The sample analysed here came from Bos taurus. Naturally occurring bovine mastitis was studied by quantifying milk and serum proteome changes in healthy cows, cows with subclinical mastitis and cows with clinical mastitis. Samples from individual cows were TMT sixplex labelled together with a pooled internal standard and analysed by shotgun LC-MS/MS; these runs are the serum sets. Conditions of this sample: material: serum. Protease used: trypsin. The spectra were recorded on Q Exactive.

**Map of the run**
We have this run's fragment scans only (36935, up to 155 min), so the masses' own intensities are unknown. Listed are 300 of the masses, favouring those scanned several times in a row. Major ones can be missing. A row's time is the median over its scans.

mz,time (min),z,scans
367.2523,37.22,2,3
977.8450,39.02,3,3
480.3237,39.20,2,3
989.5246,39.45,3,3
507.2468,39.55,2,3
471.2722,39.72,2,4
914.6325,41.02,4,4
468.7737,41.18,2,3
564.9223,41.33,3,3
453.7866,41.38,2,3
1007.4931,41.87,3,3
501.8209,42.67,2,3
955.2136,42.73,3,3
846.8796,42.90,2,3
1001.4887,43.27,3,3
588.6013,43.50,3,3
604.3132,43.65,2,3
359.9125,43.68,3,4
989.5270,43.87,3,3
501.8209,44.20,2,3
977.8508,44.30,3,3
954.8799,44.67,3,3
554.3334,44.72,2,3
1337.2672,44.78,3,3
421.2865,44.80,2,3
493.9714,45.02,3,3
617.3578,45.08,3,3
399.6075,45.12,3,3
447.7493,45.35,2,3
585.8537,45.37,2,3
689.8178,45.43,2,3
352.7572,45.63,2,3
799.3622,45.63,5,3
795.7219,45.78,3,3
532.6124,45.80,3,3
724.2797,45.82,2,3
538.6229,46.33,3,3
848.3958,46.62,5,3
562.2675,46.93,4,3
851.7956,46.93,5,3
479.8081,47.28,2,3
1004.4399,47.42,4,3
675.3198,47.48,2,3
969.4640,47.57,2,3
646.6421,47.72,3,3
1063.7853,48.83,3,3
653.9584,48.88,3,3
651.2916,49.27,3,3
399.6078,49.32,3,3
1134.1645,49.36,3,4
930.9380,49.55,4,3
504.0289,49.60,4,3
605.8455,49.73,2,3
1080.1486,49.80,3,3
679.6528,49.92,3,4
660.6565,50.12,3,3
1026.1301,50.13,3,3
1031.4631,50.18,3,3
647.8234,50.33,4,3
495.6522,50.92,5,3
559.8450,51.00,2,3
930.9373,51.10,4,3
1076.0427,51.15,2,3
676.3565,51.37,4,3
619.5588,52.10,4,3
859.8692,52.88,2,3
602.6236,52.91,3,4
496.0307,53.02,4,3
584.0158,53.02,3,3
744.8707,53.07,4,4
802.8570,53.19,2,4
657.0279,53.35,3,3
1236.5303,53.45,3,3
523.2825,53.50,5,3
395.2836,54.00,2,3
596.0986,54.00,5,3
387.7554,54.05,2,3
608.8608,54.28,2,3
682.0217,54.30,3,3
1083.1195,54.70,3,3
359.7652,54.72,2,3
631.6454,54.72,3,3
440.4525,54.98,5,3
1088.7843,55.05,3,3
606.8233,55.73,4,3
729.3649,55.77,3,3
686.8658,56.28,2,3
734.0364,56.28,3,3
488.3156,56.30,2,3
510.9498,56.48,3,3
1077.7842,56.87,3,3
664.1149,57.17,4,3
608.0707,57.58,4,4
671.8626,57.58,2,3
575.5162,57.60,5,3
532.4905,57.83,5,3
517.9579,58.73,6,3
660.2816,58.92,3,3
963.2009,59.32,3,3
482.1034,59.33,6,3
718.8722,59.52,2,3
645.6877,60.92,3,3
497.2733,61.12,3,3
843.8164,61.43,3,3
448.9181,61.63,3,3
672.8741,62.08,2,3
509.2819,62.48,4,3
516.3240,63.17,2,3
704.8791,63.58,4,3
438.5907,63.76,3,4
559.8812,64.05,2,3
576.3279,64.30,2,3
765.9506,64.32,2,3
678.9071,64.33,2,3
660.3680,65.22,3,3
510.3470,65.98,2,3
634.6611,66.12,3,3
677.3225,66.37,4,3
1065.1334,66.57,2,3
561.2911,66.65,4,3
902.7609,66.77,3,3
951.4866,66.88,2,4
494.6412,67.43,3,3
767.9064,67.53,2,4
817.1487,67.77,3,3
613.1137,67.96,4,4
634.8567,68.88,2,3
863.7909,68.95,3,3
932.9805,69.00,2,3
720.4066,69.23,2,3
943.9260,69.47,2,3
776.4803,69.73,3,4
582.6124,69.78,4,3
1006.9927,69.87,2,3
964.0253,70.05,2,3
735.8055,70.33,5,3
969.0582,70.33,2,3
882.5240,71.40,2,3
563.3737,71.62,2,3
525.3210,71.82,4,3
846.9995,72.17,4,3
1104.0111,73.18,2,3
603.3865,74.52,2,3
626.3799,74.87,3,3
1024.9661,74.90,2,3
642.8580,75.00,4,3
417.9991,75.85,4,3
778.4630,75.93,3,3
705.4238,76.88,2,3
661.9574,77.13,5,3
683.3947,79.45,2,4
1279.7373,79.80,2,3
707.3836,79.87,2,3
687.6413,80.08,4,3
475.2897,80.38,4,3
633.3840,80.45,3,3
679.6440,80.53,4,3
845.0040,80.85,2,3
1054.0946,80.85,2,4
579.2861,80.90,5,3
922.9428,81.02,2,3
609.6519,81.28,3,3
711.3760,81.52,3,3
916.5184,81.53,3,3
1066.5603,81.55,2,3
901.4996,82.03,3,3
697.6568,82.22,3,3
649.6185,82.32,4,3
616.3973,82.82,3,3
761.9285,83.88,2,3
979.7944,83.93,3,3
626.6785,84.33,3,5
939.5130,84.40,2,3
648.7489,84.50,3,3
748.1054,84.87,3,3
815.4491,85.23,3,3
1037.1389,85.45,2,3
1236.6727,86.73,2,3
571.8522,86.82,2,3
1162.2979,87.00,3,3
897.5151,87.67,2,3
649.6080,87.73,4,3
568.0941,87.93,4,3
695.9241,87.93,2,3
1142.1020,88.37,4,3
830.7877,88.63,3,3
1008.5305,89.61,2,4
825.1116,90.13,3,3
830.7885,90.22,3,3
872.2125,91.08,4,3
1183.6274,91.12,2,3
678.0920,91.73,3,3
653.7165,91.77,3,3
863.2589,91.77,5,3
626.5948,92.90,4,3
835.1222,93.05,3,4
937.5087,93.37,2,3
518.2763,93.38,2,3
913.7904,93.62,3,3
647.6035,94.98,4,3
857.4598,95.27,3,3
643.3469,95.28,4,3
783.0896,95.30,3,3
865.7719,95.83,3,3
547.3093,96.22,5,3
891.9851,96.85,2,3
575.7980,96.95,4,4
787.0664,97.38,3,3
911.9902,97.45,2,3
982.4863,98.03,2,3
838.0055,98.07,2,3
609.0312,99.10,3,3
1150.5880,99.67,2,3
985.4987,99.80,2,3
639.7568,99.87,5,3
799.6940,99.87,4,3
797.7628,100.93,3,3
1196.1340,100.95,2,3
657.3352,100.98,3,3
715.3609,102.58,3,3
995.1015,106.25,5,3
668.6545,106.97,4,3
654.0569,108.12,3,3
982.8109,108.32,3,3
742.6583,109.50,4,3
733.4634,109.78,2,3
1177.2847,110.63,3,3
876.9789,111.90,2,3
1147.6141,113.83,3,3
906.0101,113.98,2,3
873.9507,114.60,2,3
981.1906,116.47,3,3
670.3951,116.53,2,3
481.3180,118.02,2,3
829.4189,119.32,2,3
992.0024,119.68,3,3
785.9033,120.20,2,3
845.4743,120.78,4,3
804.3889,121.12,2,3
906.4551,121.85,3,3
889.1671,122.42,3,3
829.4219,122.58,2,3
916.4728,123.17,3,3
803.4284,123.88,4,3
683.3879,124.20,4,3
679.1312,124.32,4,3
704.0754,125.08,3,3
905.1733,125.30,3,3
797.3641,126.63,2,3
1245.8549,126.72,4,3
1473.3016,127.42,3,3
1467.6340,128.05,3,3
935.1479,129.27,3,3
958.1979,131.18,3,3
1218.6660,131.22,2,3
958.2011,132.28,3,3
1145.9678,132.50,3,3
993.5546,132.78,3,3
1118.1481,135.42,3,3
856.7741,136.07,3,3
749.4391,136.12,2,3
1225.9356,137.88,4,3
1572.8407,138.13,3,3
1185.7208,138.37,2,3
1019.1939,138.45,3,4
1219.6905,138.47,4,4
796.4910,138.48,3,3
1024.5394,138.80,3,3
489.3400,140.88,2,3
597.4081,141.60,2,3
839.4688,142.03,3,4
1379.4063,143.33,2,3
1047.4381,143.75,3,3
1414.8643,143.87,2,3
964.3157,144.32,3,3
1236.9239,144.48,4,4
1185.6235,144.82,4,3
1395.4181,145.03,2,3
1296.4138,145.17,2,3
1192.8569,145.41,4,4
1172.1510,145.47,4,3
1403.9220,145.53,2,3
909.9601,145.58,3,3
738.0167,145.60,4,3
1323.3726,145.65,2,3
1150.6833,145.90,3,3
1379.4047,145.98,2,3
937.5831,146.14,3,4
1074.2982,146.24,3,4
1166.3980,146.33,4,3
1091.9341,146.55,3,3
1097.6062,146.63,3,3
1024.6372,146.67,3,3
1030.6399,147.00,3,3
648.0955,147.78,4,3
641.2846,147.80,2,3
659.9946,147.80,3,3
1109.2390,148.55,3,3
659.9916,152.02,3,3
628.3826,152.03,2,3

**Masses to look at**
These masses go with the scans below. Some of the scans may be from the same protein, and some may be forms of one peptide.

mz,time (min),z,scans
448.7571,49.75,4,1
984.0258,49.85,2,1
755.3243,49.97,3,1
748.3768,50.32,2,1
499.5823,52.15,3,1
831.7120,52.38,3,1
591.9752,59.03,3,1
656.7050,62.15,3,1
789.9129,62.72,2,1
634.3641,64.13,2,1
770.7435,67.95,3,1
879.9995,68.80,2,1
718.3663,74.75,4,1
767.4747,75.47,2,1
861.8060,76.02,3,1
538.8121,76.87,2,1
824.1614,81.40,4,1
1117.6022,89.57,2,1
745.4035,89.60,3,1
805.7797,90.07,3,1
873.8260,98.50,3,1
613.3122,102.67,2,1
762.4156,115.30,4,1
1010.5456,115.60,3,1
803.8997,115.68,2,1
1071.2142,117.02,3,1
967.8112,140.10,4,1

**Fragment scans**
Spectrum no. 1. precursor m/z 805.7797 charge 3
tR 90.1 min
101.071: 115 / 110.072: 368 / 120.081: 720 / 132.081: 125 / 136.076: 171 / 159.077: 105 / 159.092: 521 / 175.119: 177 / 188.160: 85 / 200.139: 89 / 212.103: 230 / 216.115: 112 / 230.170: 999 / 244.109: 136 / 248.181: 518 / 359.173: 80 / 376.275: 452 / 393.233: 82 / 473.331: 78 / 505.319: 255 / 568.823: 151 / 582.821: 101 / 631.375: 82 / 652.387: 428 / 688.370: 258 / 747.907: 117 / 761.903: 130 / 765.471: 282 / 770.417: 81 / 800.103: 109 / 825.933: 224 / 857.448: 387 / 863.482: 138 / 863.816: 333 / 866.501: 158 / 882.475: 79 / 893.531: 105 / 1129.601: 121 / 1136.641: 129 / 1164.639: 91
Top candidate: (tmt)-YVRPGGGFTPNFQLFEK(tmt) (confidence 0.99)
Annotated peaks:
| m/z | ion |
|---|---|
| 230.170 | cleaved tag |
| 120.081 | imm F |
| 376.275 | y(1) |
| 652.387 | y(3) |
| 765.471 | y(4) |
| 688.370 | b(11)++ |
| 505.319 | y(2) |
| 212.103 | PN internal |
| 825.933 | b(13)++ |
| 136.076 | imm Y |
| 568.823 | y(7)-H2O++ |
| 761.903 | b(12)++ |
| 1136.641 | a(9) |
| 101.071 | imm Q |
| 800.103 | precursor-NH3+++ |
| 893.531 | y(5) |
| 582.821 | b(9)++ |
| 1164.639 | b(9) |
| 393.233 | b(1) |
| 631.375 | b(3)-NH3 |
| 359.173 | PNF internal |
| 882.475 | b(14)++ |

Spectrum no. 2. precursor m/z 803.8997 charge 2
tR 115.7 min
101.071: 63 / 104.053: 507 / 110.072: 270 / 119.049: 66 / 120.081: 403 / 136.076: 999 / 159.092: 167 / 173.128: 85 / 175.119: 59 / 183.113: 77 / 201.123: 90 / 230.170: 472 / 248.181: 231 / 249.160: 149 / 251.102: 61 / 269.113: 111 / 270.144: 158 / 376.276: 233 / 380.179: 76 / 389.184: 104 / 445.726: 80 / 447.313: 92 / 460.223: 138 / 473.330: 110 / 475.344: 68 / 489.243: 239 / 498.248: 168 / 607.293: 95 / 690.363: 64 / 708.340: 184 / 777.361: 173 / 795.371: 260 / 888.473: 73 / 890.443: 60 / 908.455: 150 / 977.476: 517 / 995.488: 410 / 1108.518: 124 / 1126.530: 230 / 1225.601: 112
Top candidate: (tmt)-DDFTSLSMVLYS (confidence 0.99)
Annotated peaks:
| m/z | ion |
|---|---|
| 136.076 | imm Y |
| 977.476 | b(7)-H2O |
| 104.053 | imm M |
| 230.170 | cleaved tag |
| 995.488 | b(7) |
| 120.081 | imm F |
| 795.371 | b(5) |
| 1126.530 | b(8) |
| 708.340 | b(4) |
| 777.361 | b(5)-H2O |
| 908.455 | b(6) |
| 460.223 | b(2) |
| 1108.518 | b(8)-H2O |
| 1225.601 | b(9) |
| 269.113 | y(2) |
| 607.293 | b(3) |
| 201.123 | SL internal |
| 173.128 | SL-CO internal |
| 183.113 | SL-H2O internal |
| 251.102 | y(2)-H2O |
| 890.443 | b(6)-H2O |

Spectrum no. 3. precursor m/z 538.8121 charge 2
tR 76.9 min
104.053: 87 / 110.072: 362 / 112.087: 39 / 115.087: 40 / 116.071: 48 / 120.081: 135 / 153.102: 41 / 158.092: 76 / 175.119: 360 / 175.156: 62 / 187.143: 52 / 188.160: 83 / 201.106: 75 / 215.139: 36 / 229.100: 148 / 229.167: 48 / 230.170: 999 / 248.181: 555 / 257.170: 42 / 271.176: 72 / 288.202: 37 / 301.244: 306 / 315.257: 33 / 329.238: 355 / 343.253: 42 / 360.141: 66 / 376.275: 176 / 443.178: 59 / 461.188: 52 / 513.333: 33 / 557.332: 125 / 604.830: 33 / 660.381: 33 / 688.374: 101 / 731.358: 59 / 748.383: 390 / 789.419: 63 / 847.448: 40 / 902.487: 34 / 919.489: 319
Top candidate: (tmt)-VPMMTLR (confidence 0.99)
Annotated peaks:
| m/z | ion |
|---|---|
| 230.170 | cleaved tag |
| 748.383 | y(6) |
| 175.119 | y(1) |
| 329.238 | b(1) |
| 301.244 | a(1) |
| 557.332 | b(3) |
| 688.374 | b(4) |
| 104.053 | imm M |
| 158.092 | y(1)-NH3 |
| 271.176 | y(2)-NH3 |
| 360.141 | PMM internal |
| 789.419 | b(5) |
| 731.358 | y(6)-NH3 |
| 461.188 | PMMT internal |
| 112.087 | imm R-NH3 |
| 288.202 | y(2) |
| 660.381 | a(4) |

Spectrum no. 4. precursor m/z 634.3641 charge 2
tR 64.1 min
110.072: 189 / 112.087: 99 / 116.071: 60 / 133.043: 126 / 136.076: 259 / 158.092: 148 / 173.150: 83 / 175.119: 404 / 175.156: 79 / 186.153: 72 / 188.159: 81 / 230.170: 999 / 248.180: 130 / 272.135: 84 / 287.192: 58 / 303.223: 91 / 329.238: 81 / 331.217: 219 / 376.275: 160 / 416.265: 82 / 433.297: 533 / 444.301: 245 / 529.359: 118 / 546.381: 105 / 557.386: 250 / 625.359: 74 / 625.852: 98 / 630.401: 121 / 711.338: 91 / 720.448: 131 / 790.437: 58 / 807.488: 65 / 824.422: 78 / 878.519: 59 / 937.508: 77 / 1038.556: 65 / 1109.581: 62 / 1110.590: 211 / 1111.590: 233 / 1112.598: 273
Top candidate: (tmt)-TIIYGTTNR (confidence 0.85); else (tmt)-TLIYSATNR (confidence 0.05)
Annotated peaks (best match):
| m/z | ion |
|---|---|
| 230.170 | cleaved tag |
| 175.119 | y(1) |
| 136.076 | imm Y |
| 557.386 | b(3) |
| 444.301 | b(2) |
| 331.217 | b(1) |
| 158.092 | y(1)-NH3 |
| 720.448 | b(4) |
| 112.087 | imm R-NH3 |
| 625.852 | precursor-NH3++ |
| 711.338 | y(6) |
| 303.223 | a(1) |
| 272.135 | y(2)-NH3 |
| 824.422 | y(7) |
| 937.508 | y(8) |
| 625.359 | precursor-H2O++ |
| 878.519 | b(6) |

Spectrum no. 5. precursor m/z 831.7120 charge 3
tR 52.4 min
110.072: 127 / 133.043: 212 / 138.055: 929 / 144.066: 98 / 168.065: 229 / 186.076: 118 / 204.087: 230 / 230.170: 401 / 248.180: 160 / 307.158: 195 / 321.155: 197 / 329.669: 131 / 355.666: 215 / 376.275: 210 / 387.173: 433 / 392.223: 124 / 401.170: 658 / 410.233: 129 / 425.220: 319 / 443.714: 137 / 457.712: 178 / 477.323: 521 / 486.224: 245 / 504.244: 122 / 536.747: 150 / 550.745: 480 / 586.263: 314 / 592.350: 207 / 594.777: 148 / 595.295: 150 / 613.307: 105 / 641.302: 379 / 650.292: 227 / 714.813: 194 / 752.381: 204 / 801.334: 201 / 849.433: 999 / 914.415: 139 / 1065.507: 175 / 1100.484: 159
Top candidate: (tmt)-C(cam)GGHC(cam)IGEAQESEPC(cam)DTK(tmt) (confidence 0.99)
Annotated peaks:
| m/z | ion |
|---|---|
| 849.433 | y(5) |
| 401.170 | b(5)++ |
| 477.323 | y(2) |
| 550.745 | b(8)++ |
| 230.170 | cleaved tag |
| 641.302 | b(4) |
| 425.220 | y(5)++ |
| 586.263 | b(9)++ |
| 486.224 | b(7)++ |
| 650.292 | b(10)++ |
| 133.043 | imm C(cam) |
| 376.275 | y(1) |
| 592.350 | y(3) |
| 752.381 | y(4) |
| 801.334 | b(5) |
| 321.155 | b(4)++ |
| 714.813 | b(11)++ |
| 457.712 | b(6)++ |
| 1065.507 | y(7) |
| 1100.484 | b(8) |
| 914.415 | b(6) |
| 110.072 | imm H |
| 504.244 | b(3) |
| 613.307 | a(4) |

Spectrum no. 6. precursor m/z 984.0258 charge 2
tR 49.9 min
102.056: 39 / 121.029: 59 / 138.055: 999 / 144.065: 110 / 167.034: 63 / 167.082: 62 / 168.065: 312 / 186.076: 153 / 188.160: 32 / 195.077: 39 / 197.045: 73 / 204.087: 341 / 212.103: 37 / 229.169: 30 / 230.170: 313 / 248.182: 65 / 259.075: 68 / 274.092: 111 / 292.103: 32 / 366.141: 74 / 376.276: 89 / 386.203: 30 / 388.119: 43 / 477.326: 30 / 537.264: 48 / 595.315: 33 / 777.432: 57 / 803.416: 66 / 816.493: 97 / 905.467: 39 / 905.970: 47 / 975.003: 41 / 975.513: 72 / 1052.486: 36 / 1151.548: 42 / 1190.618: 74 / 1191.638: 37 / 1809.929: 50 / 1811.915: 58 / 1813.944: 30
Top candidate: (tmt)-NK(tmt)DVC(cam)DEGNTK(tmt) (confidence 0.85); else something else (confidence 0.15)
Annotated peaks:
| m/z | ion |
|---|---|
| 230.170 | cleaved tag |
| 816.493 | b(3) |
| 376.276 | y(1) |
| 1190.618 | b(6) |
| 975.513 | precursor-NH3++ |
| 803.416 | y(10)-H2O++ |
| 777.432 | y(5) |
| 1151.548 | y(8) |
| 975.003 | precursor-H2O++ |
| 102.056 | imm E |
| 1052.486 | y(7) |
| 477.326 | y(2) |

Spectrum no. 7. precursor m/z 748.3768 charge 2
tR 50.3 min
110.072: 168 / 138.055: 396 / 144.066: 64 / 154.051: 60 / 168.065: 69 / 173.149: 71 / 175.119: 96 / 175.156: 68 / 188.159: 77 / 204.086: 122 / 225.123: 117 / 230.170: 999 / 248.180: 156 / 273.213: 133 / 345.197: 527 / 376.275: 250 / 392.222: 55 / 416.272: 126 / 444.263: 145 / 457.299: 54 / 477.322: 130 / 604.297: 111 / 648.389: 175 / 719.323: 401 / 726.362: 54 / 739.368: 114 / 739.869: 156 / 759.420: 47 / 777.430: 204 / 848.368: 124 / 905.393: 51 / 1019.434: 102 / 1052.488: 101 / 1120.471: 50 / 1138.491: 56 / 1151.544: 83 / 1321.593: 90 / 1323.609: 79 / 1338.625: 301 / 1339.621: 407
Compared with scan 6, the neutral mass is about 471.30 Da lighter. Shared peaks include scan 6's y(1), y(2), y(5), y(7) and y(8). Shifted by that mass: that scan's b(3) to 345.197 (b(1) here), b(6) to 719.323 (b(4) here).
Top candidate: (tmt)-DVC(cam)DEGNTK(tmt) (confidence 0.99)
Annotated peaks:
| m/z | ion |
|---|---|
| 230.170 | cleaved tag |
| 345.197 | b(1) |
| 719.323 | b(4) |
| 376.275 | y(1) |
| 777.430 | y(5) |
| 648.389 | y(4) |
| 739.869 | precursor-NH3++ |
| 444.263 | b(2) |
| 477.322 | y(2) |
| 416.272 | a(2) |
| 848.368 | b(5) |
| 739.368 | precursor-H2O++ |
| 604.297 | b(3) |
| 1019.434 | b(7) |
| 1052.488 | y(7) |
| 1151.544 | y(8) |
| 905.393 | b(6) |
| 1120.471 | b(8) |
| 759.420 | y(5)-H2O |

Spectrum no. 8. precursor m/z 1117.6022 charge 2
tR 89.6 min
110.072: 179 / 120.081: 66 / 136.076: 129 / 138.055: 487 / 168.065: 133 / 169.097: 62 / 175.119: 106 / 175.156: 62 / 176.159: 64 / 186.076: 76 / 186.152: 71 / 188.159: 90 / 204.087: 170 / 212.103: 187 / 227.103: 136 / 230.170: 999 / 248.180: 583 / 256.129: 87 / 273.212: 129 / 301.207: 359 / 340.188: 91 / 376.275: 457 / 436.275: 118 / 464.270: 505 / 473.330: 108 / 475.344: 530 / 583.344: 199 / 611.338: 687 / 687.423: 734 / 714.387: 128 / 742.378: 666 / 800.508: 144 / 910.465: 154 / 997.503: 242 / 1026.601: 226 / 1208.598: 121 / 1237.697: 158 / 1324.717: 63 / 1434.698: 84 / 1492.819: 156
Top candidate: (tmt)-AYFMPASPNPELPDVK(tmt) (confidence 0.99)
Annotated peaks:
| m/z | ion |
|---|---|
| 230.170 | cleaved tag |
| 687.423 | y(4) |
| 611.338 | b(3) |
| 742.378 | b(4) |
| 475.344 | y(2) |
| 464.270 | b(2) |
| 376.275 | y(1) |
| 301.207 | b(1) |
| 997.503 | b(7) |
| 1026.601 | y(7) |
| 583.344 | a(3) |
| 212.103 | PN internal |
| 1237.697 | y(9) |
| 1492.819 | y(12) |
| 910.465 | b(6) |
| 800.508 | y(5) |
| 227.103 | PE internal |
| 273.212 | a(1) |
| 136.076 | imm Y |
| 714.387 | a(4) |
| 1208.598 | b(9) |
| 436.275 | a(2) |
| 340.188 | PEL internal |
| 256.129 | PAS internal |
| 1434.698 | b(11) |
| 120.081 | imm F |
| 169.097 | PA internal |

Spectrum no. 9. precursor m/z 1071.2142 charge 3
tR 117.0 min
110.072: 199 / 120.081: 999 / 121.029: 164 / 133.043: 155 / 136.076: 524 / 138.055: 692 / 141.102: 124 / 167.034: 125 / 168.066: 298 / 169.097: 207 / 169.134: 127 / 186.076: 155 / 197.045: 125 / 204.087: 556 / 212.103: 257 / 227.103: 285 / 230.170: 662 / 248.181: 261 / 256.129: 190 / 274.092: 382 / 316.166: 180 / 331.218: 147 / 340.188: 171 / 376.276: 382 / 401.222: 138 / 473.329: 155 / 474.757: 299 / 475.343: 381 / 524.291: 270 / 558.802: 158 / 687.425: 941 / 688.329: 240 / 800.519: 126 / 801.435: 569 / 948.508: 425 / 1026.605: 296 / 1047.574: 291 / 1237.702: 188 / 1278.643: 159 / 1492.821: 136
Compared with scan 8, the neutral mass is about 977.43 Da heavier. Shared peaks include that scan's y(1), y(2), y(4), y(7), y(9) and y(12). Shifted by that mass: scan 8's b(1) to 1278.643 (b(9) here).
Top candidate: (tmt)-TPMEIFVC(cam)AYFMPASPNPELPDVK(tmt) (confidence 0.99)
Annotated peaks:
| m/z | ion |
|---|---|
| 120.081 | imm F |
| 687.425 | y(4) |
| 230.170 | cleaved tag |
| 801.435 | b(5) |
| 136.076 | imm Y |
| 948.508 | b(6) |
| 376.276 | y(1) |
| 475.343 | y(2) |
| 1026.605 | y(7) |
| 1047.574 | b(7) |
| 227.103 | PE internal |
| 212.103 | PN internal |
| 169.097 | PA internal |
| 256.129 | PAS internal |
| 1237.702 | y(9) |
| 340.188 | PEL internal |
| 1278.643 | b(9) |
| 133.043 | imm C(cam) |
| 331.218 | b(1) |
| 1492.821 | y(12) |
| 141.102 | PA-CO internal |

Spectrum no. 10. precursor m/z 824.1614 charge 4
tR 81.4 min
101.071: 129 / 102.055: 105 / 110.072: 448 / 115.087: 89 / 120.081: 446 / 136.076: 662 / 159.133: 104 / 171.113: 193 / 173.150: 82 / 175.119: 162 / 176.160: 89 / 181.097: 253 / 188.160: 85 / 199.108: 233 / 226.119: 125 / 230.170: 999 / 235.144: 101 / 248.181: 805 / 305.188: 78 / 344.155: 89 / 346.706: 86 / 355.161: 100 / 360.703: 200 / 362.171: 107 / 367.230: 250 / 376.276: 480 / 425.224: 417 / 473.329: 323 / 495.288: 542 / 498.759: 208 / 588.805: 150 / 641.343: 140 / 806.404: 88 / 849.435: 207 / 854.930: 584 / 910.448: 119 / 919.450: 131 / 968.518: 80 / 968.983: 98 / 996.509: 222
Top candidate: (tmt)-HQPQEFPTYVEPTNDEIC(cam)EAFRK(tmt) (confidence 0.99)
Annotated peaks:
| m/z | ion |
|---|---|
| 230.170 | cleaved tag |
| 136.076 | imm Y |
| 854.930 | y(12)++ |
| 495.288 | b(2) |
| 376.276 | y(1) |
| 110.072 | imm H |
| 120.081 | imm F |
| 425.224 | b(5)++ |
| 181.097 | PT-H2O internal |
| 367.230 | b(1) |
| 199.108 | PT internal |
| 996.509 | b(6) |
| 498.759 | b(6)++ |
| 849.435 | b(5) |
| 360.703 | b(4)++ |
| 171.113 | PT-CO internal |
| 588.805 | b(8)-H2O++ |
| 641.343 | y(8)++ |
| 919.450 | y(13)++ |
| 101.071 | imm Q |
| 226.119 | QP internal |
| 910.448 | y(13)-H2O++ |
| 362.171 | PTY internal |
| 102.055 | imm E |
| 355.161 | PQE internal |
| 968.983 | y(14)++ |
| 806.404 | y(11)++ |
| 968.518 | a(6) |

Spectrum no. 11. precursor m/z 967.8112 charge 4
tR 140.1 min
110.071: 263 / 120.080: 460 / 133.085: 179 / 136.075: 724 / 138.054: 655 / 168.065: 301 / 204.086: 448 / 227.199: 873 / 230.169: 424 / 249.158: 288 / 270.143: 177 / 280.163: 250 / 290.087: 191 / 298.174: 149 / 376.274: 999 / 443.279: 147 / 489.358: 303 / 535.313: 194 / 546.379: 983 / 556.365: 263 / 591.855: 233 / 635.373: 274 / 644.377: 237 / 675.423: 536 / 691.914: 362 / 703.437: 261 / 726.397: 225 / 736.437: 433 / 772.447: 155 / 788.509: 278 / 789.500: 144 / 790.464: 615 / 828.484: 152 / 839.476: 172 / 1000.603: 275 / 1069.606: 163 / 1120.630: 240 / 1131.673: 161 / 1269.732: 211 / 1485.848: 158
Top candidate: (tmt)-NVIFSPLSISIALAFLSLGAHGPTVTEILEGLK(tmt) isolated at M+2 (confidence 0.90)
Annotated peaks:
| m/z | ion |
|---|---|
| 376.274 | y(1) |
| 546.379 | y(3) |
| 790.464 | b(5) |
| 675.423 | y(4) |
| 120.080 | imm F |
| 230.169 | cleaved tag |
| 489.358 | y(2) |
| 788.509 | y(5) |
| 1000.603 | b(7) |
| 110.071 | imm H |
| 556.365 | b(3) |
| 703.437 | b(4) |
| 280.163 | SPL-H2O internal |
| 1269.732 | b(10)-H2O |
| 1069.606 | b(8)-H2O |
| 1131.673 | y(8) |
| 1485.848 | y(12) |
| 772.447 | b(5)-H2O |
| 298.174 | SPL internal |
| 443.279 | b(2) |

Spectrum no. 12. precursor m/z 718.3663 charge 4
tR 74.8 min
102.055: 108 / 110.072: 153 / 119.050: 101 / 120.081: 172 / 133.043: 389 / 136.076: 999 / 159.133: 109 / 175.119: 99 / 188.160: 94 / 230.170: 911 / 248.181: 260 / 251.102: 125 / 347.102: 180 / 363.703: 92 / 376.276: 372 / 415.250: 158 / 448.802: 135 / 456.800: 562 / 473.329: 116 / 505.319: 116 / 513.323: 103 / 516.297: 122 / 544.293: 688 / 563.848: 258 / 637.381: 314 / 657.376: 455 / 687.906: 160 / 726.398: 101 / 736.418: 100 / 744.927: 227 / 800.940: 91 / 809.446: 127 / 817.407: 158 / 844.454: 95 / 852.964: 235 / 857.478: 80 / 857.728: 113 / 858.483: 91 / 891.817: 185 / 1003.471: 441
Top candidate: (tmt)-GQELC(cam)ADYSENTFTEYK(tmt)K(tmt) (confidence 0.99)
Annotated peaks:
| m/z | ion |
|---|---|
| 136.076 | imm Y |
| 230.170 | cleaved tag |
| 544.293 | b(3) |
| 657.376 | b(4) |
| 1003.471 | b(7) |
| 133.043 | imm C(cam) |
| 376.276 | y(1) |
| 637.381 | y(6)++ |
| 563.848 | y(5)++ |
| 852.964 | y(10)++ |
| 744.927 | y(8)++ |
| 347.102 | C(cam)AD internal |
| 120.081 | imm F |
| 687.906 | y(7)++ |
| 817.407 | b(5) |
| 415.250 | b(2) |
| 448.802 | y(3)++ |
| 809.446 | y(9)++ |
| 251.102 | YS internal |
| 516.297 | a(3) |
| 102.055 | imm E |
| 513.323 | y(4)++ |
| 736.418 | y(8)-NH3++ |
| 844.454 | y(10)-NH3++ |
| 800.940 | y(9)-NH3++ |

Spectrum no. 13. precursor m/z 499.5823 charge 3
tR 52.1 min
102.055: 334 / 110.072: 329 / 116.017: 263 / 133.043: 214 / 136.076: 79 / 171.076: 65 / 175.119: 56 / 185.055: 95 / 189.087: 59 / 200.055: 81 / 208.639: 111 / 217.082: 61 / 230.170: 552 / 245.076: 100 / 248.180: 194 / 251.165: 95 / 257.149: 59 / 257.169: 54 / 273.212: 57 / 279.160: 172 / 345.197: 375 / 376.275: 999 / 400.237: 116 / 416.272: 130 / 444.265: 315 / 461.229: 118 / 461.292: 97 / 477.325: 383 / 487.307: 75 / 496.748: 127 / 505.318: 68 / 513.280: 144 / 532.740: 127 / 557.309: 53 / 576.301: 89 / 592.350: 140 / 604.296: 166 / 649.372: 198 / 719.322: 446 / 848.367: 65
Against scan 7, this peptide measures about 0.99 Da heavier. The peaks in common include scan 7's b(1), b(2), b(3), b(4), b(5), y(1) and y(2). Shifted by that mass: scan 7's y(4) to 649.372.
Top candidate: (tmt)-DVC(cam)DEGN(deam)TK(tmt) (confidence 0.99)
Annotated peaks:
| m/z | ion |
|---|---|
| 376.275 | y(1) |
| 230.170 | cleaved tag |
| 719.322 | b(4) |
| 477.325 | y(2) |
| 345.197 | b(1) |
| 102.055 | imm E |
| 444.265 | b(2) |
| 133.043 | imm C(cam) |
| 649.372 | y(4) |
| 604.296 | b(3) |
| 592.350 | y(3) |
| 416.272 | a(2) |
| 245.076 | DE internal |
| 576.301 | a(3) |
| 848.367 | b(5) |
| 217.082 | N(deam)T internal |
| 189.087 | N(deam)T-CO internal |

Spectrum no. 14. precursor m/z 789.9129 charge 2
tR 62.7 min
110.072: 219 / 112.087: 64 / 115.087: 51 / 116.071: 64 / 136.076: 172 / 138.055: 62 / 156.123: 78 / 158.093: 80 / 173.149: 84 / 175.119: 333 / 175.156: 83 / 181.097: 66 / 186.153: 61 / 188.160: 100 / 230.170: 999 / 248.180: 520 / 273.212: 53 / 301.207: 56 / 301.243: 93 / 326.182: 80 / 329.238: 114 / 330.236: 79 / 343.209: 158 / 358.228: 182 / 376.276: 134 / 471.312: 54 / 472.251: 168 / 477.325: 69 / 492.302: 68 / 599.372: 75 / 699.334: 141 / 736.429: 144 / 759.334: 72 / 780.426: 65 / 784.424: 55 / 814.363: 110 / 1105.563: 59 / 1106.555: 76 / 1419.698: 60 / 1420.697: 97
Top candidate: (tmt)-QIQVYEDEPAR isolated at M+2 (confidence 0.99)
Annotated peaks:
| m/z | ion |
|---|---|
| 230.170 | cleaved tag |
| 175.119 | y(1) |
| 358.228 | b(1) |
| 136.076 | imm Y |
| 472.251 | y(4) |
| 343.209 | y(3) |
| 326.182 | y(3)-NH3 |
| 158.093 | y(1)-NH3 |
| 330.236 | a(1) |
| 599.372 | b(3) |
| 112.087 | imm R-NH3 |
| 1105.563 | b(7) |
| 471.312 | b(2) |

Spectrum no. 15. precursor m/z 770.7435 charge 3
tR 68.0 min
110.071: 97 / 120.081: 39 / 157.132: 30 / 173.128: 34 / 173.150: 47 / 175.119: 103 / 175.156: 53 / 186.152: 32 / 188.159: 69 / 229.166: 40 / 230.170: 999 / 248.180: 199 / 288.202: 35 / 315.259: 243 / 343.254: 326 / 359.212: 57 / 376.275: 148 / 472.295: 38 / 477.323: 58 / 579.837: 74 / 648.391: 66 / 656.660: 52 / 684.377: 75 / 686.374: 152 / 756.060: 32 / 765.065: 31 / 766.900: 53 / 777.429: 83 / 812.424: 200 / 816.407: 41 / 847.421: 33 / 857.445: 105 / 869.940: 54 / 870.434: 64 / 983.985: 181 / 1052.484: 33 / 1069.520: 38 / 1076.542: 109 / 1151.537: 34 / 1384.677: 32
Top candidate: (tmt)-LPMN(deam)K(tmt)DVC(cam)DEGNTK(tmt) isolated at M+1 (confidence 0.90)
Annotated peaks:
| m/z | ion |
|---|---|
| 230.170 | cleaved tag |
| 343.254 | b(1) |
| 315.259 | a(1) |
| 812.424 | y(10)++ |
| 983.985 | y(13)++ |
| 686.374 | b(4) |
| 376.275 | y(1) |
| 777.429 | y(5) |
| 579.837 | b(6)++ |
| 648.391 | y(4) |
| 870.434 | y(11)++ 13C |
| 477.323 | y(2) |
| 869.940 | y(11)++ |
| 766.900 | b(9)++ |
| 816.407 | PMN(deam)K(tmt)D internal |
| 1052.484 | y(7) |

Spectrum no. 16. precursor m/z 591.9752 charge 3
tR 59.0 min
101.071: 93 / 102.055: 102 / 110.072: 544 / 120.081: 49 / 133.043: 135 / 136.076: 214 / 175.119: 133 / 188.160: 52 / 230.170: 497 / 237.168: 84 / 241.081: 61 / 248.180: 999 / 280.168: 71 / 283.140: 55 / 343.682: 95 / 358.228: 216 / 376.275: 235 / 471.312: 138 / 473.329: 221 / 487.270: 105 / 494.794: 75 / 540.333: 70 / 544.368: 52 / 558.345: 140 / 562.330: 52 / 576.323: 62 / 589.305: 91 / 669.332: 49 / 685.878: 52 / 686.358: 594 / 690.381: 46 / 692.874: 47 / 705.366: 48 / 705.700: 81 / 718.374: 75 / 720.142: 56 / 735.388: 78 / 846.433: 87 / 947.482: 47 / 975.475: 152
Top candidate: (tmt)-QISC(cam)QEIPGQQTR (confidence 0.99)
Annotated peaks:
| m/z | ion |
|---|---|
| 686.358 | y(6) |
| 230.170 | cleaved tag |
| 358.228 | b(1) |
| 975.475 | b(6) |
| 558.345 | b(3) |
| 471.312 | b(2) |
| 133.043 | imm C(cam) |
| 175.119 | y(1) |
| 102.055 | imm E |
| 343.682 | y(6)++ |
| 101.071 | imm Q |
| 589.305 | y(5) |
| 846.433 | b(5) |
| 718.374 | b(4) |
| 540.333 | b(3)-H2O |
| 283.140 | PGQ internal |
| 669.332 | y(6)-NH3 |
| 947.482 | a(6) |
| 690.381 | a(4) |

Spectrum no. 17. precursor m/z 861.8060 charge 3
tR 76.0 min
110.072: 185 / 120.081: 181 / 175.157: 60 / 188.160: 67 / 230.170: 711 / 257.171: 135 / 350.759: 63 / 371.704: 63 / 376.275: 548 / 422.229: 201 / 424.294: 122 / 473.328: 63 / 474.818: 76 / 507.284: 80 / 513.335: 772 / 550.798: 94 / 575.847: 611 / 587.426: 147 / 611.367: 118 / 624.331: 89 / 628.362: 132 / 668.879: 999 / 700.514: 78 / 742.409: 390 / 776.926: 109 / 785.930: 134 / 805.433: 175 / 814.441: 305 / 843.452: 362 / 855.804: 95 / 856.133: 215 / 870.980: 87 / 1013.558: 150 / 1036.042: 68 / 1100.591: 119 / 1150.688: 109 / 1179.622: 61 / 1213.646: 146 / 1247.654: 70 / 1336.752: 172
Top candidate: (tmt)-K(tmt)IFTSDADFSGITNDHK(tmt) (confidence 0.99)
Annotated peaks:
| m/z | ion |
|---|---|
| 668.879 | b(8)++ |
| 513.335 | y(2) |
| 230.170 | cleaved tag |
| 575.847 | b(6)++ |
| 376.275 | y(1) |
| 742.409 | y(4) |
| 843.452 | y(5) |
| 814.441 | b(11)++ |
| 856.133 | precursor-NH3+++ |
| 422.229 | y(5)++ |
| 110.072 | imm H |
| 120.081 | imm F |
| 805.433 | b(11)-H2O++ |
| 1336.752 | b(8) |
| 1013.558 | y(7) |
| 587.426 | b(1) |
| 257.171 | y(2)++ |
| 785.930 | b(10)++ |
| 628.362 | y(3) |
| 424.294 | b(3)++ |
| 1100.591 | y(8) |
| 611.367 | b(7)++ |
| 776.926 | b(10)-H2O++ |
| 1150.688 | b(6) |
| 855.804 | precursor-H2O+++ |
| 550.798 | y(8)++ |
| 624.331 | y(9)++ |
| 870.980 | b(12)++ |
| 507.284 | y(7)++ |
| 700.514 | b(2) |
| 474.818 | b(4)++ |
| 1247.654 | y(9) |
| 1036.042 | b(15)++ |
| 371.704 | y(4)++ |
| 350.759 | b(2)++ |

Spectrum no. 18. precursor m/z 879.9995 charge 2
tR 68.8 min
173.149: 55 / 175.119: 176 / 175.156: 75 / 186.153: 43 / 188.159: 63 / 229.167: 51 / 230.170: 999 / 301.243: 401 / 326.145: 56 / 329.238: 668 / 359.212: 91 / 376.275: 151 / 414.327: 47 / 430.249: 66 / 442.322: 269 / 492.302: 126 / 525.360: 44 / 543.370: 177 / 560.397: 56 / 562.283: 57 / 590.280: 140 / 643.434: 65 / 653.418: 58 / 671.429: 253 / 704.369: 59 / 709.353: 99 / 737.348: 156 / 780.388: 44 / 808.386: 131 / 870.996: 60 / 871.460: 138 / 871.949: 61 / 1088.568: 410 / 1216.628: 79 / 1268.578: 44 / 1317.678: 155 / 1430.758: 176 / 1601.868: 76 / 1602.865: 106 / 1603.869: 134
Top candidate: (tmt)-VLTQPSSVSASLGQR (confidence 0.90)
Annotated peaks:
| m/z | ion |
|---|---|
| 230.170 | cleaved tag |
| 329.238 | b(1) |
| 1088.568 | y(11) |
| 301.243 | a(1) |
| 442.322 | b(2) |
| 671.429 | b(4) |
| 543.370 | b(3) |
| 175.119 | y(1) |
| 1430.758 | y(14) |
| 1317.678 | y(13) |
| 1216.628 | y(12) |
| 643.434 | a(4) |
| 870.996 | precursor-H2O++ |
| 653.418 | b(4)-H2O |
| 414.327 | a(2) |
| 525.360 | b(3)-H2O |

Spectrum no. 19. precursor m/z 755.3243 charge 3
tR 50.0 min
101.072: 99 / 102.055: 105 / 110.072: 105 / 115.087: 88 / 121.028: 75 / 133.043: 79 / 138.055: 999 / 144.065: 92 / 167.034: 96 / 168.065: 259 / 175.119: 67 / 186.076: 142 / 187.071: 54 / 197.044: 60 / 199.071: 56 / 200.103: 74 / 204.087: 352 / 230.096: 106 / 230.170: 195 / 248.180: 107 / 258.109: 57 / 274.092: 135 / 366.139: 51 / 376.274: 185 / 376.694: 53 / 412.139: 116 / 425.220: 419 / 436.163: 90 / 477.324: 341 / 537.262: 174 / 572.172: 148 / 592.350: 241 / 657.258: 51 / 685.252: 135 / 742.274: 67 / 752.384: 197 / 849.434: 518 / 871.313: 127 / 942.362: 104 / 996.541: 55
Relative to scan 5, the neutral mass is about 229.16 Da lighter. The peaks in common include that scan's y(1), y(2), y(3), y(4), y(5) and y(5)++. Moved by the same mass, divided by the ion's charge: that scan's b(4) to 412.139, b(5) to 572.172, b(6) to 685.252, b(8) to 871.313, b(8)++ to 436.163.
Top candidate: C(cam)GGHC(cam)IGEAQESEPC(cam)DTK(tmt) (confidence 0.99)
Annotated peaks:
| m/z | ion |
|---|---|
| 849.434 | y(5) |
| 425.220 | y(5)++ |
| 477.324 | y(2) |
| 592.350 | y(3) |
| 752.384 | y(4) |
| 230.170 | cleaved tag |
| 376.274 | y(1) |
| 572.172 | b(5) |
| 685.252 | b(6) |
| 871.313 | b(8) |
| 412.139 | b(4) |
| 110.072 | imm H |
| 102.055 | imm E |
| 942.362 | b(9) |
| 101.072 | imm Q |
| 436.163 | b(8)++ |
| 133.043 | a(1) |
| 200.103 | AQ internal |
| 742.274 | b(7) |
| 258.109 | QE internal |
| 187.071 | GE internal |
| 376.694 | y(4)++ |
| 657.258 | a(6) |

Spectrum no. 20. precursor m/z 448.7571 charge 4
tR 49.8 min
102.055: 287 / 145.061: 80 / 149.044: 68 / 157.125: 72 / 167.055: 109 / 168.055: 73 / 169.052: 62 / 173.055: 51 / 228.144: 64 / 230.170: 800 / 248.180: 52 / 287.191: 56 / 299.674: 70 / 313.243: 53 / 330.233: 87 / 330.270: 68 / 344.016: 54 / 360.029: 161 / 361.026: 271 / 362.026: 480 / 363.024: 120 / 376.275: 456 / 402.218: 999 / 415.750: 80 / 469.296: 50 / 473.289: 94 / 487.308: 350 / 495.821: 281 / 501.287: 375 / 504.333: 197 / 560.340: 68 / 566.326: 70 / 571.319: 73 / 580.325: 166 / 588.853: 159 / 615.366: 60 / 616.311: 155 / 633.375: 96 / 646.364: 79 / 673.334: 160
Top candidate: (tmt)-GDVN(deam)GEK(tmt)EQK(tmt) (confidence 0.99)
Annotated peaks:
| m/z | ion |
|---|---|
| 402.218 | b(2) |
| 230.170 | cleaved tag |
| 376.275 | y(1) |
| 501.287 | b(3) |
| 487.308 | y(2)-NH3 |
| 102.055 | imm E |
| 495.821 | y(4)++ |
| 504.333 | y(2) |
| 580.325 | b(7)++ |
| 673.334 | b(5) |
| 588.853 | y(6)++ |
| 616.311 | b(4) |
| 633.375 | y(3) |
| 473.289 | a(3) |
| 145.061 | N(deam)G-CO internal |
| 646.364 | y(7)++ |
| 571.319 | b(7)-H2O++ |
| 560.340 | y(5)++ |
| 615.366 | y(3)-H2O |
| 287.191 | b(1) |
| 173.055 | N(deam)G internal |

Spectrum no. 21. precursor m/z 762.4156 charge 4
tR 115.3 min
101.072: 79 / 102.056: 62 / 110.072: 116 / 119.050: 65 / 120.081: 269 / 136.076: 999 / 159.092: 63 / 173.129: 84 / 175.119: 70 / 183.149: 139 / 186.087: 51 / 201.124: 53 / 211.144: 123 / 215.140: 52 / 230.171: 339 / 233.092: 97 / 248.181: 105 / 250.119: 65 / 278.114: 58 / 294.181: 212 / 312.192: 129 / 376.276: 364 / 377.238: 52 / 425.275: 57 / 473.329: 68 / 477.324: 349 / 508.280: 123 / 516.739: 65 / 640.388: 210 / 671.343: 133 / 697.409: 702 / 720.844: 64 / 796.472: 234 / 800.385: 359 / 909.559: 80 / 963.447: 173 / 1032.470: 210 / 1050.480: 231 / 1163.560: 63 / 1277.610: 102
Top candidate: (tmt)-FMYEYSINYGQAP(ox)LTLLVGYTK(tmt) isolated at M+1 (confidence 0.90)
Annotated peaks:
| m/z | ion |
|---|---|
| 136.076 | imm Y |
| 697.409 | y(4) |
| 376.276 | y(1) |
| 800.385 | b(4) |
| 477.324 | y(2) |
| 230.171 | cleaved tag |
| 120.081 | imm F |
| 796.472 | y(5) |
| 1050.480 | b(6) |
| 640.388 | y(3) |
| 1032.470 | b(6)-H2O |
| 963.447 | b(5) |
| 671.343 | b(3) |
| 508.280 | b(2) |
| 1277.610 | b(8) |
| 173.129 | SI-CO internal |
| 909.559 | y(6) |
| 101.072 | imm Q |
| 250.119 | NY-CO internal |
| 1163.560 | b(7) |
| 102.056 | imm E |
| 278.114 | NY internal |
| 201.124 | SI internal |
| 215.140 | LT internal |
| 377.238 | b(1) |
| 186.087 | GQ internal |

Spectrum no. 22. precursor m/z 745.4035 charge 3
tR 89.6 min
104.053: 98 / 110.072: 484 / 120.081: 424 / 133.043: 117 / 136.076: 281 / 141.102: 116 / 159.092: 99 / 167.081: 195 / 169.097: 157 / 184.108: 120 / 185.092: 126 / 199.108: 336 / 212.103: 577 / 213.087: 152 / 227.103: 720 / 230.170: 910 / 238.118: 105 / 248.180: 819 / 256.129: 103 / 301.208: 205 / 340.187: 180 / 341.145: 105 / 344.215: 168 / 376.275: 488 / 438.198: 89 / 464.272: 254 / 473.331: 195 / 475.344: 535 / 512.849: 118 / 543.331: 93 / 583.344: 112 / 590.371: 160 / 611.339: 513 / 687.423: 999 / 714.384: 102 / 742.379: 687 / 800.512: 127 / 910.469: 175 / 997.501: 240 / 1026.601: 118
Same neutral mass as scan 8, in a different charge state and at about the same time. Shared peaks include scan 8's b(4), b(6), b(7), y(1), y(2), y(4), y(5) and y(7).
Top candidate: (tmt)-AYFMPASPNPELPDVK(tmt) (confidence 0.99)
Annotated peaks:
| m/z | ion |
|---|---|
| 687.423 | y(4) |
| 230.170 | cleaved tag |
| 227.103 | PE internal |
| 742.379 | b(4) |
| 212.103 | PN internal |
| 475.344 | y(2) |
| 611.339 | b(3) |
| 376.275 | y(1) |
| 120.081 | imm F |
| 199.108 | PE-CO internal |
| 136.076 | imm Y |
| 464.272 | b(2) |
| 997.501 | b(7) |
| 301.208 | b(1) |
| 167.081 | SP-H2O internal |
| 340.187 | PEL internal |
| 910.469 | b(6) |
| 344.215 | y(4)++ |
| 590.371 | y(3) |
| 169.097 | PA internal |
| 213.087 | PD internal |
| 800.512 | y(5) |
| 185.092 | SP internal |
| 184.108 | PN-CO internal |
| 1026.601 | y(7) |
| 141.102 | PA-CO internal |
| 583.344 | a(3) |
| 238.118 | PAS-H2O internal |
| 341.145 | NPE internal |
| 256.129 | PAS internal |
| 714.384 | a(4) |
| 104.053 | imm M |
| 438.198 | PNPE internal |

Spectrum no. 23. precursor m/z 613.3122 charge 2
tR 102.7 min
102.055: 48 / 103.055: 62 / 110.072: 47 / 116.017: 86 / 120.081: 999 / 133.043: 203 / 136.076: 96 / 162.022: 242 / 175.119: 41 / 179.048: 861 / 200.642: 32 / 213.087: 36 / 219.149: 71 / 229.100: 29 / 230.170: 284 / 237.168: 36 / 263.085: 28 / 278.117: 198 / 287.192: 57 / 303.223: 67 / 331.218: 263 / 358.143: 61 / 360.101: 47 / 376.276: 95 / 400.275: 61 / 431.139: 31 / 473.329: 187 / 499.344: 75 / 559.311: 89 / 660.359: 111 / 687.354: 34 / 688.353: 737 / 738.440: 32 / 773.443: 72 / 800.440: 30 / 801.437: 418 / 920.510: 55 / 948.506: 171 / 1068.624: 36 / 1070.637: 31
Relative to scan 9, this peptide measures about 1986.01 Da lighter. Recurring here: scan 9's b(1), b(5) and b(6).
Top candidate: (tmt)-TPMEIFVC(cam) (confidence 0.99)
Annotated peaks:
| m/z | ion |
|---|---|
| 120.081 | imm F |
| 179.048 | y(1) |
| 688.353 | b(4) |
| 801.437 | b(5) |
| 230.170 | cleaved tag |
| 331.218 | b(1) |
| 133.043 | imm C(cam) |
| 278.117 | y(2) |
| 948.506 | b(6) |
| 660.359 | a(4) |
| 559.311 | b(3) |
| 773.443 | a(5) |
| 303.223 | a(1) |
| 400.275 | a(2) |
| 358.143 | PME internal |
| 920.510 | a(6) |
| 102.055 | imm E |
| 229.100 | PM internal |

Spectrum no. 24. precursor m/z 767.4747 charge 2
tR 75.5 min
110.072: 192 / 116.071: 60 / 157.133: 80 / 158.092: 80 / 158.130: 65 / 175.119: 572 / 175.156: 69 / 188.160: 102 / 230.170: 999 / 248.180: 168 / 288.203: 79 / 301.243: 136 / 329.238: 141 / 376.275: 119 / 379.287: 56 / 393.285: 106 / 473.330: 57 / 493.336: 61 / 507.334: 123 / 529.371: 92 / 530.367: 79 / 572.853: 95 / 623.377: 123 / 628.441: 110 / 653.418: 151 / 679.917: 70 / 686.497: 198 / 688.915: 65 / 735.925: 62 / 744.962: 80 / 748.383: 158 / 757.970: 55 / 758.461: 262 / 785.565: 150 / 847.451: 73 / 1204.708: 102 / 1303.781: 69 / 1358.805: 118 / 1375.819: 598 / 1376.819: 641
Top candidate: (tmt)-VK(tmt)VPMMTLR isolated at M+1 (confidence 0.99)
Annotated peaks:
| m/z | ion |
|---|---|
| 230.170 | cleaved tag |
| 175.119 | y(1) |
| 758.461 | precursor-NH3++ |
| 686.497 | b(2) |
| 748.383 | y(6) |
| 785.565 | b(3) |
| 329.238 | b(1) |
| 301.243 | a(1) |
| 623.377 | b(7)++ |
| 507.334 | b(5)++ |
| 1204.708 | y(8) |
| 572.853 | b(6)++ |
| 158.092 | y(1)-NH3 |
| 288.203 | y(2) |
| 847.451 | y(7) |
| 679.917 | b(8)++ |
| 757.970 | precursor-H2O++ |

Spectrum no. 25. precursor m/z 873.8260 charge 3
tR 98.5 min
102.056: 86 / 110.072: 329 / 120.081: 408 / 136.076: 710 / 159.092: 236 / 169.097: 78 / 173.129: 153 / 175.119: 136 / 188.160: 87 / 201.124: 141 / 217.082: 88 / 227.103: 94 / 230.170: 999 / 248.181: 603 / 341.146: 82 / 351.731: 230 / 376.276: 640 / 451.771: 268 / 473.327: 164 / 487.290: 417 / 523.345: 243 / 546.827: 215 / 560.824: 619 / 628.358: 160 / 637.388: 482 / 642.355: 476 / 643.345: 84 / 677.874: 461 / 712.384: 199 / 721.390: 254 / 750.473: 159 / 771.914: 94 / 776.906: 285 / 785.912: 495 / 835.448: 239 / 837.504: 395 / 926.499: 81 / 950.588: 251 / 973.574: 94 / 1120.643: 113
Top candidate: (tmt)-K(tmt)DAEAFYASEVLSINFK(tmt) (confidence 0.99)
Annotated peaks:
| m/z | ion |
|---|---|
| 230.170 | cleaved tag |
| 136.076 | imm Y |
| 376.276 | y(1) |
| 560.824 | b(6)++ |
| 785.912 | b(10)++ |
| 637.388 | y(3) |
| 642.355 | b(7)++ |
| 677.874 | b(8)++ |
| 487.290 | b(5)++ |
| 120.081 | imm F |
| 837.504 | y(5) |
| 776.906 | b(10)-H2O++ |
| 451.771 | b(4)++ |
| 721.390 | b(9)++ |
| 950.588 | y(6) |
| 523.345 | y(2) |
| 835.448 | b(11)++ |
| 351.731 | b(2)++ |
| 712.384 | b(9)-H2O++ |
| 750.473 | y(4) |
| 173.129 | LS-CO internal |
| 201.124 | LS internal |
| 1120.643 | b(6) |
| 973.574 | b(5) |
| 217.082 | SE internal |
| 102.056 | imm E |
| 926.499 | b(13)-H2O++ |

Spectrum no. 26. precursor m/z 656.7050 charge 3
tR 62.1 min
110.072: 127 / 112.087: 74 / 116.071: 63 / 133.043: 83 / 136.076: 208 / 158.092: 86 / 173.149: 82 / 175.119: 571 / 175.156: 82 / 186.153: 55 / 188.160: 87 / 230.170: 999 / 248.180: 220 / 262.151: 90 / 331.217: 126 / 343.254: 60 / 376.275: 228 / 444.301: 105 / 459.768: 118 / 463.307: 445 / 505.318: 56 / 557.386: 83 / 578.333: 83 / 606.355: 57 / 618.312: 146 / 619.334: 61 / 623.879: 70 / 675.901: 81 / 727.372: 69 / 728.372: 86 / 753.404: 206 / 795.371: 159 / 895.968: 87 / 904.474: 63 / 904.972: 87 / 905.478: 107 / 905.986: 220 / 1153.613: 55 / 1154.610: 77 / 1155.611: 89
Top candidate: (tmt)-LC(cam)DNLSTK(tmt)N(deam)SK(tmt) (confidence 0.99)
Annotated peaks:
| m/z | ion |
|---|---|
| 230.170 | cleaved tag |
| 463.307 | y(2) |
| 376.275 | y(1) |
| 753.404 | b(9)++ |
| 618.312 | b(3) |
| 133.043 | imm C(cam) |
| 578.333 | y(3) |
| 675.901 | y(8)++ |
| 343.254 | b(1) |

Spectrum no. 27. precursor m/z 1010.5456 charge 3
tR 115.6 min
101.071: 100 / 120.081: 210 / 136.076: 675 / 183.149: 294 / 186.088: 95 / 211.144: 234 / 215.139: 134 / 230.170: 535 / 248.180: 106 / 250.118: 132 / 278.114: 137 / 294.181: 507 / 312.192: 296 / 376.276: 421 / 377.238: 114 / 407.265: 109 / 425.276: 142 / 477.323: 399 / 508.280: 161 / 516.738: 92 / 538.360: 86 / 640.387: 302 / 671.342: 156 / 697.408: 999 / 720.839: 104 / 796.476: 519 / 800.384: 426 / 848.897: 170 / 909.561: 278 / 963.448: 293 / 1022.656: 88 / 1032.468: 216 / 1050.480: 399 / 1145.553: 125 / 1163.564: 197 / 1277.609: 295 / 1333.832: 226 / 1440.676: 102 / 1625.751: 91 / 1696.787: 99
Top candidate: (tmt)-FMYEYSINYGQAPLTLLVGYTK(tmt) (confidence 0.99)
Annotated peaks:
| m/z | ion |
|---|---|
| 697.408 | y(4) |
| 136.076 | imm Y |
| 230.170 | cleaved tag |
| 796.476 | y(5) |
| 294.181 | PLT-H2O internal |
| 800.384 | b(4) |
| 376.276 | y(1) |
| 1050.480 | b(6) |
| 477.323 | y(2) |
| 640.387 | y(3) |
| 312.192 | PLT internal |
| 1277.609 | b(8) |
| 183.149 | PL-CO internal |
| 963.448 | b(5) |
| 909.561 | y(6) |
| 211.144 | PL internal |
| 1333.832 | y(10) |
| 1032.468 | b(6)-H2O |
| 120.081 | imm F |
| 1163.564 | b(7) |
| 508.280 | b(2) |
| 671.342 | b(3) |
| 425.276 | PLTL internal |
| 278.114 | NY internal |
| 215.139 | LT internal |
| 250.118 | NY-CO internal |
| 1145.553 | b(7)-H2O |
| 377.238 | b(1) |
| 1440.676 | b(9) |
| 101.071 | imm Q |
| 1696.787 | b(12) |
| 186.088 | GQ internal |
| 1625.751 | b(11) |
| 538.360 | PLTLL internal |

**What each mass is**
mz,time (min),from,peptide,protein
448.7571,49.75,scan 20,(tmt)-GDVN(deam)GEK(tmt)EQK(tmt),GPX3
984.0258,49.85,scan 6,(tmt)-NK(tmt)DVC(cam)DEGNTK(tmt),GC
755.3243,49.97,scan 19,C(cam)GGHC(cam)IGEAQESEPC(cam)DTK(tmt),CFP
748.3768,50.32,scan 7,(tmt)-DVC(cam)DEGNTK(tmt),GC
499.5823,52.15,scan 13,(tmt)-DVC(cam)DEGN(deam)TK(tmt),GC
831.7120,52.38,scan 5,(tmt)-C(cam)GGHC(cam)IGEAQESEPC(cam)DTK(tmt),CFP
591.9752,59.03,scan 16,(tmt)-QISC(cam)QEIPGQQTR,CFP
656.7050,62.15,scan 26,(tmt)-LC(cam)DNLSTK(tmt)N(deam)SK(tmt),GC
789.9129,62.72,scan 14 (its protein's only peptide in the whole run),(tmt)-QIQVYEDEPAR isolated at M+2,IL1RAP (rests on one peptide)
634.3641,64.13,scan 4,(tmt)-TIIYGTTNR,a variant or close relative of IGL@
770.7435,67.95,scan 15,(tmt)-LPMN(deam)K(tmt)DVC(cam)DEGNTK(tmt) isolated at M+1,GC
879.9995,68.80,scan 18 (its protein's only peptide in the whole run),(tmt)-VLTQPSSVSASLGQR,Ig lamda chain variable region (A0A6B9SCH7) (rests on one peptide)
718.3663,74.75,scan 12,(tmt)-GQELC(cam)ADYSENTFTEYK(tmt)K(tmt),GC
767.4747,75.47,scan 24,(tmt)-VK(tmt)VPMMTLR isolated at M+1,Endopin 2C (Q32T06)
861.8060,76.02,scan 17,(tmt)-K(tmt)IFTSDADFSGITNDHK(tmt),Endopin 2C (Q32T06)
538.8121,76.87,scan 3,(tmt)-VPMMTLR,Endopin 2C (Q32T06)
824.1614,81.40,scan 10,(tmt)-HQPQEFPTYVEPTNDEIC(cam)EAFRK(tmt),GC
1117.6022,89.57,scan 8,(tmt)-AYFMPASPNPELPDVK(tmt),GC
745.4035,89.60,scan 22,(tmt)-AYFMPASPNPELPDVK(tmt),GC
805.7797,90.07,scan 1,(tmt)-YVRPGGGFTPNFQLFEK(tmt),GPX3
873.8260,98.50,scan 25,(tmt)-K(tmt)DAEAFYASEVLSINFK(tmt),Endopin 2C (Q32T06)
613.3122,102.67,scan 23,(tmt)-TPMEIFVC(cam),GC
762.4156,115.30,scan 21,(tmt)-FMYEYSINYGQAP(ox)LTLLVGYTK(tmt) isolated at M+1,GC
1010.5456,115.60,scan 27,(tmt)-FMYEYSINYGQAPLTLLVGYTK(tmt),GC
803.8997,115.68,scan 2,(tmt)-DDFTSLSMVLYS,a variant or close relative of GC
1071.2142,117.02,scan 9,(tmt)-TPMEIFVC(cam)AYFMPASPNPELPDVK(tmt),GC
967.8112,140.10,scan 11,(tmt)-NVIFSPLSISIALAFLSLGAHGPTVTEILEGLK(tmt) isolated at M+2,Endopin 2C (Q32T06)

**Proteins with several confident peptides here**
- Scans 1 and 20: 2 peptides of Glutathione peroxidase 3 (GPX3, P37141). These scans cover residues 121-147 of its 226 residues.
- Scans 2, 6, 7, 8, 9, 10, 12, 13, 15, 21, 22, 23, 26 and 27: 11 peptides of Vitamin D-binding protein (GC, Q3MHN5) or of its close relatives.
- Scans 3, 11, 17, 24 and 25: 5 peptides of Endopin 2C (Q32T06). These scans cover residues 66-98, 149-165, 233-241 and 328-344 of its 414 residues.
- Scans 5, 16 and 19: 2 peptides of Complement factor properdin (CFP, Q17QC8). These scans cover residues 170-187 and 334-346 of its 464 residues.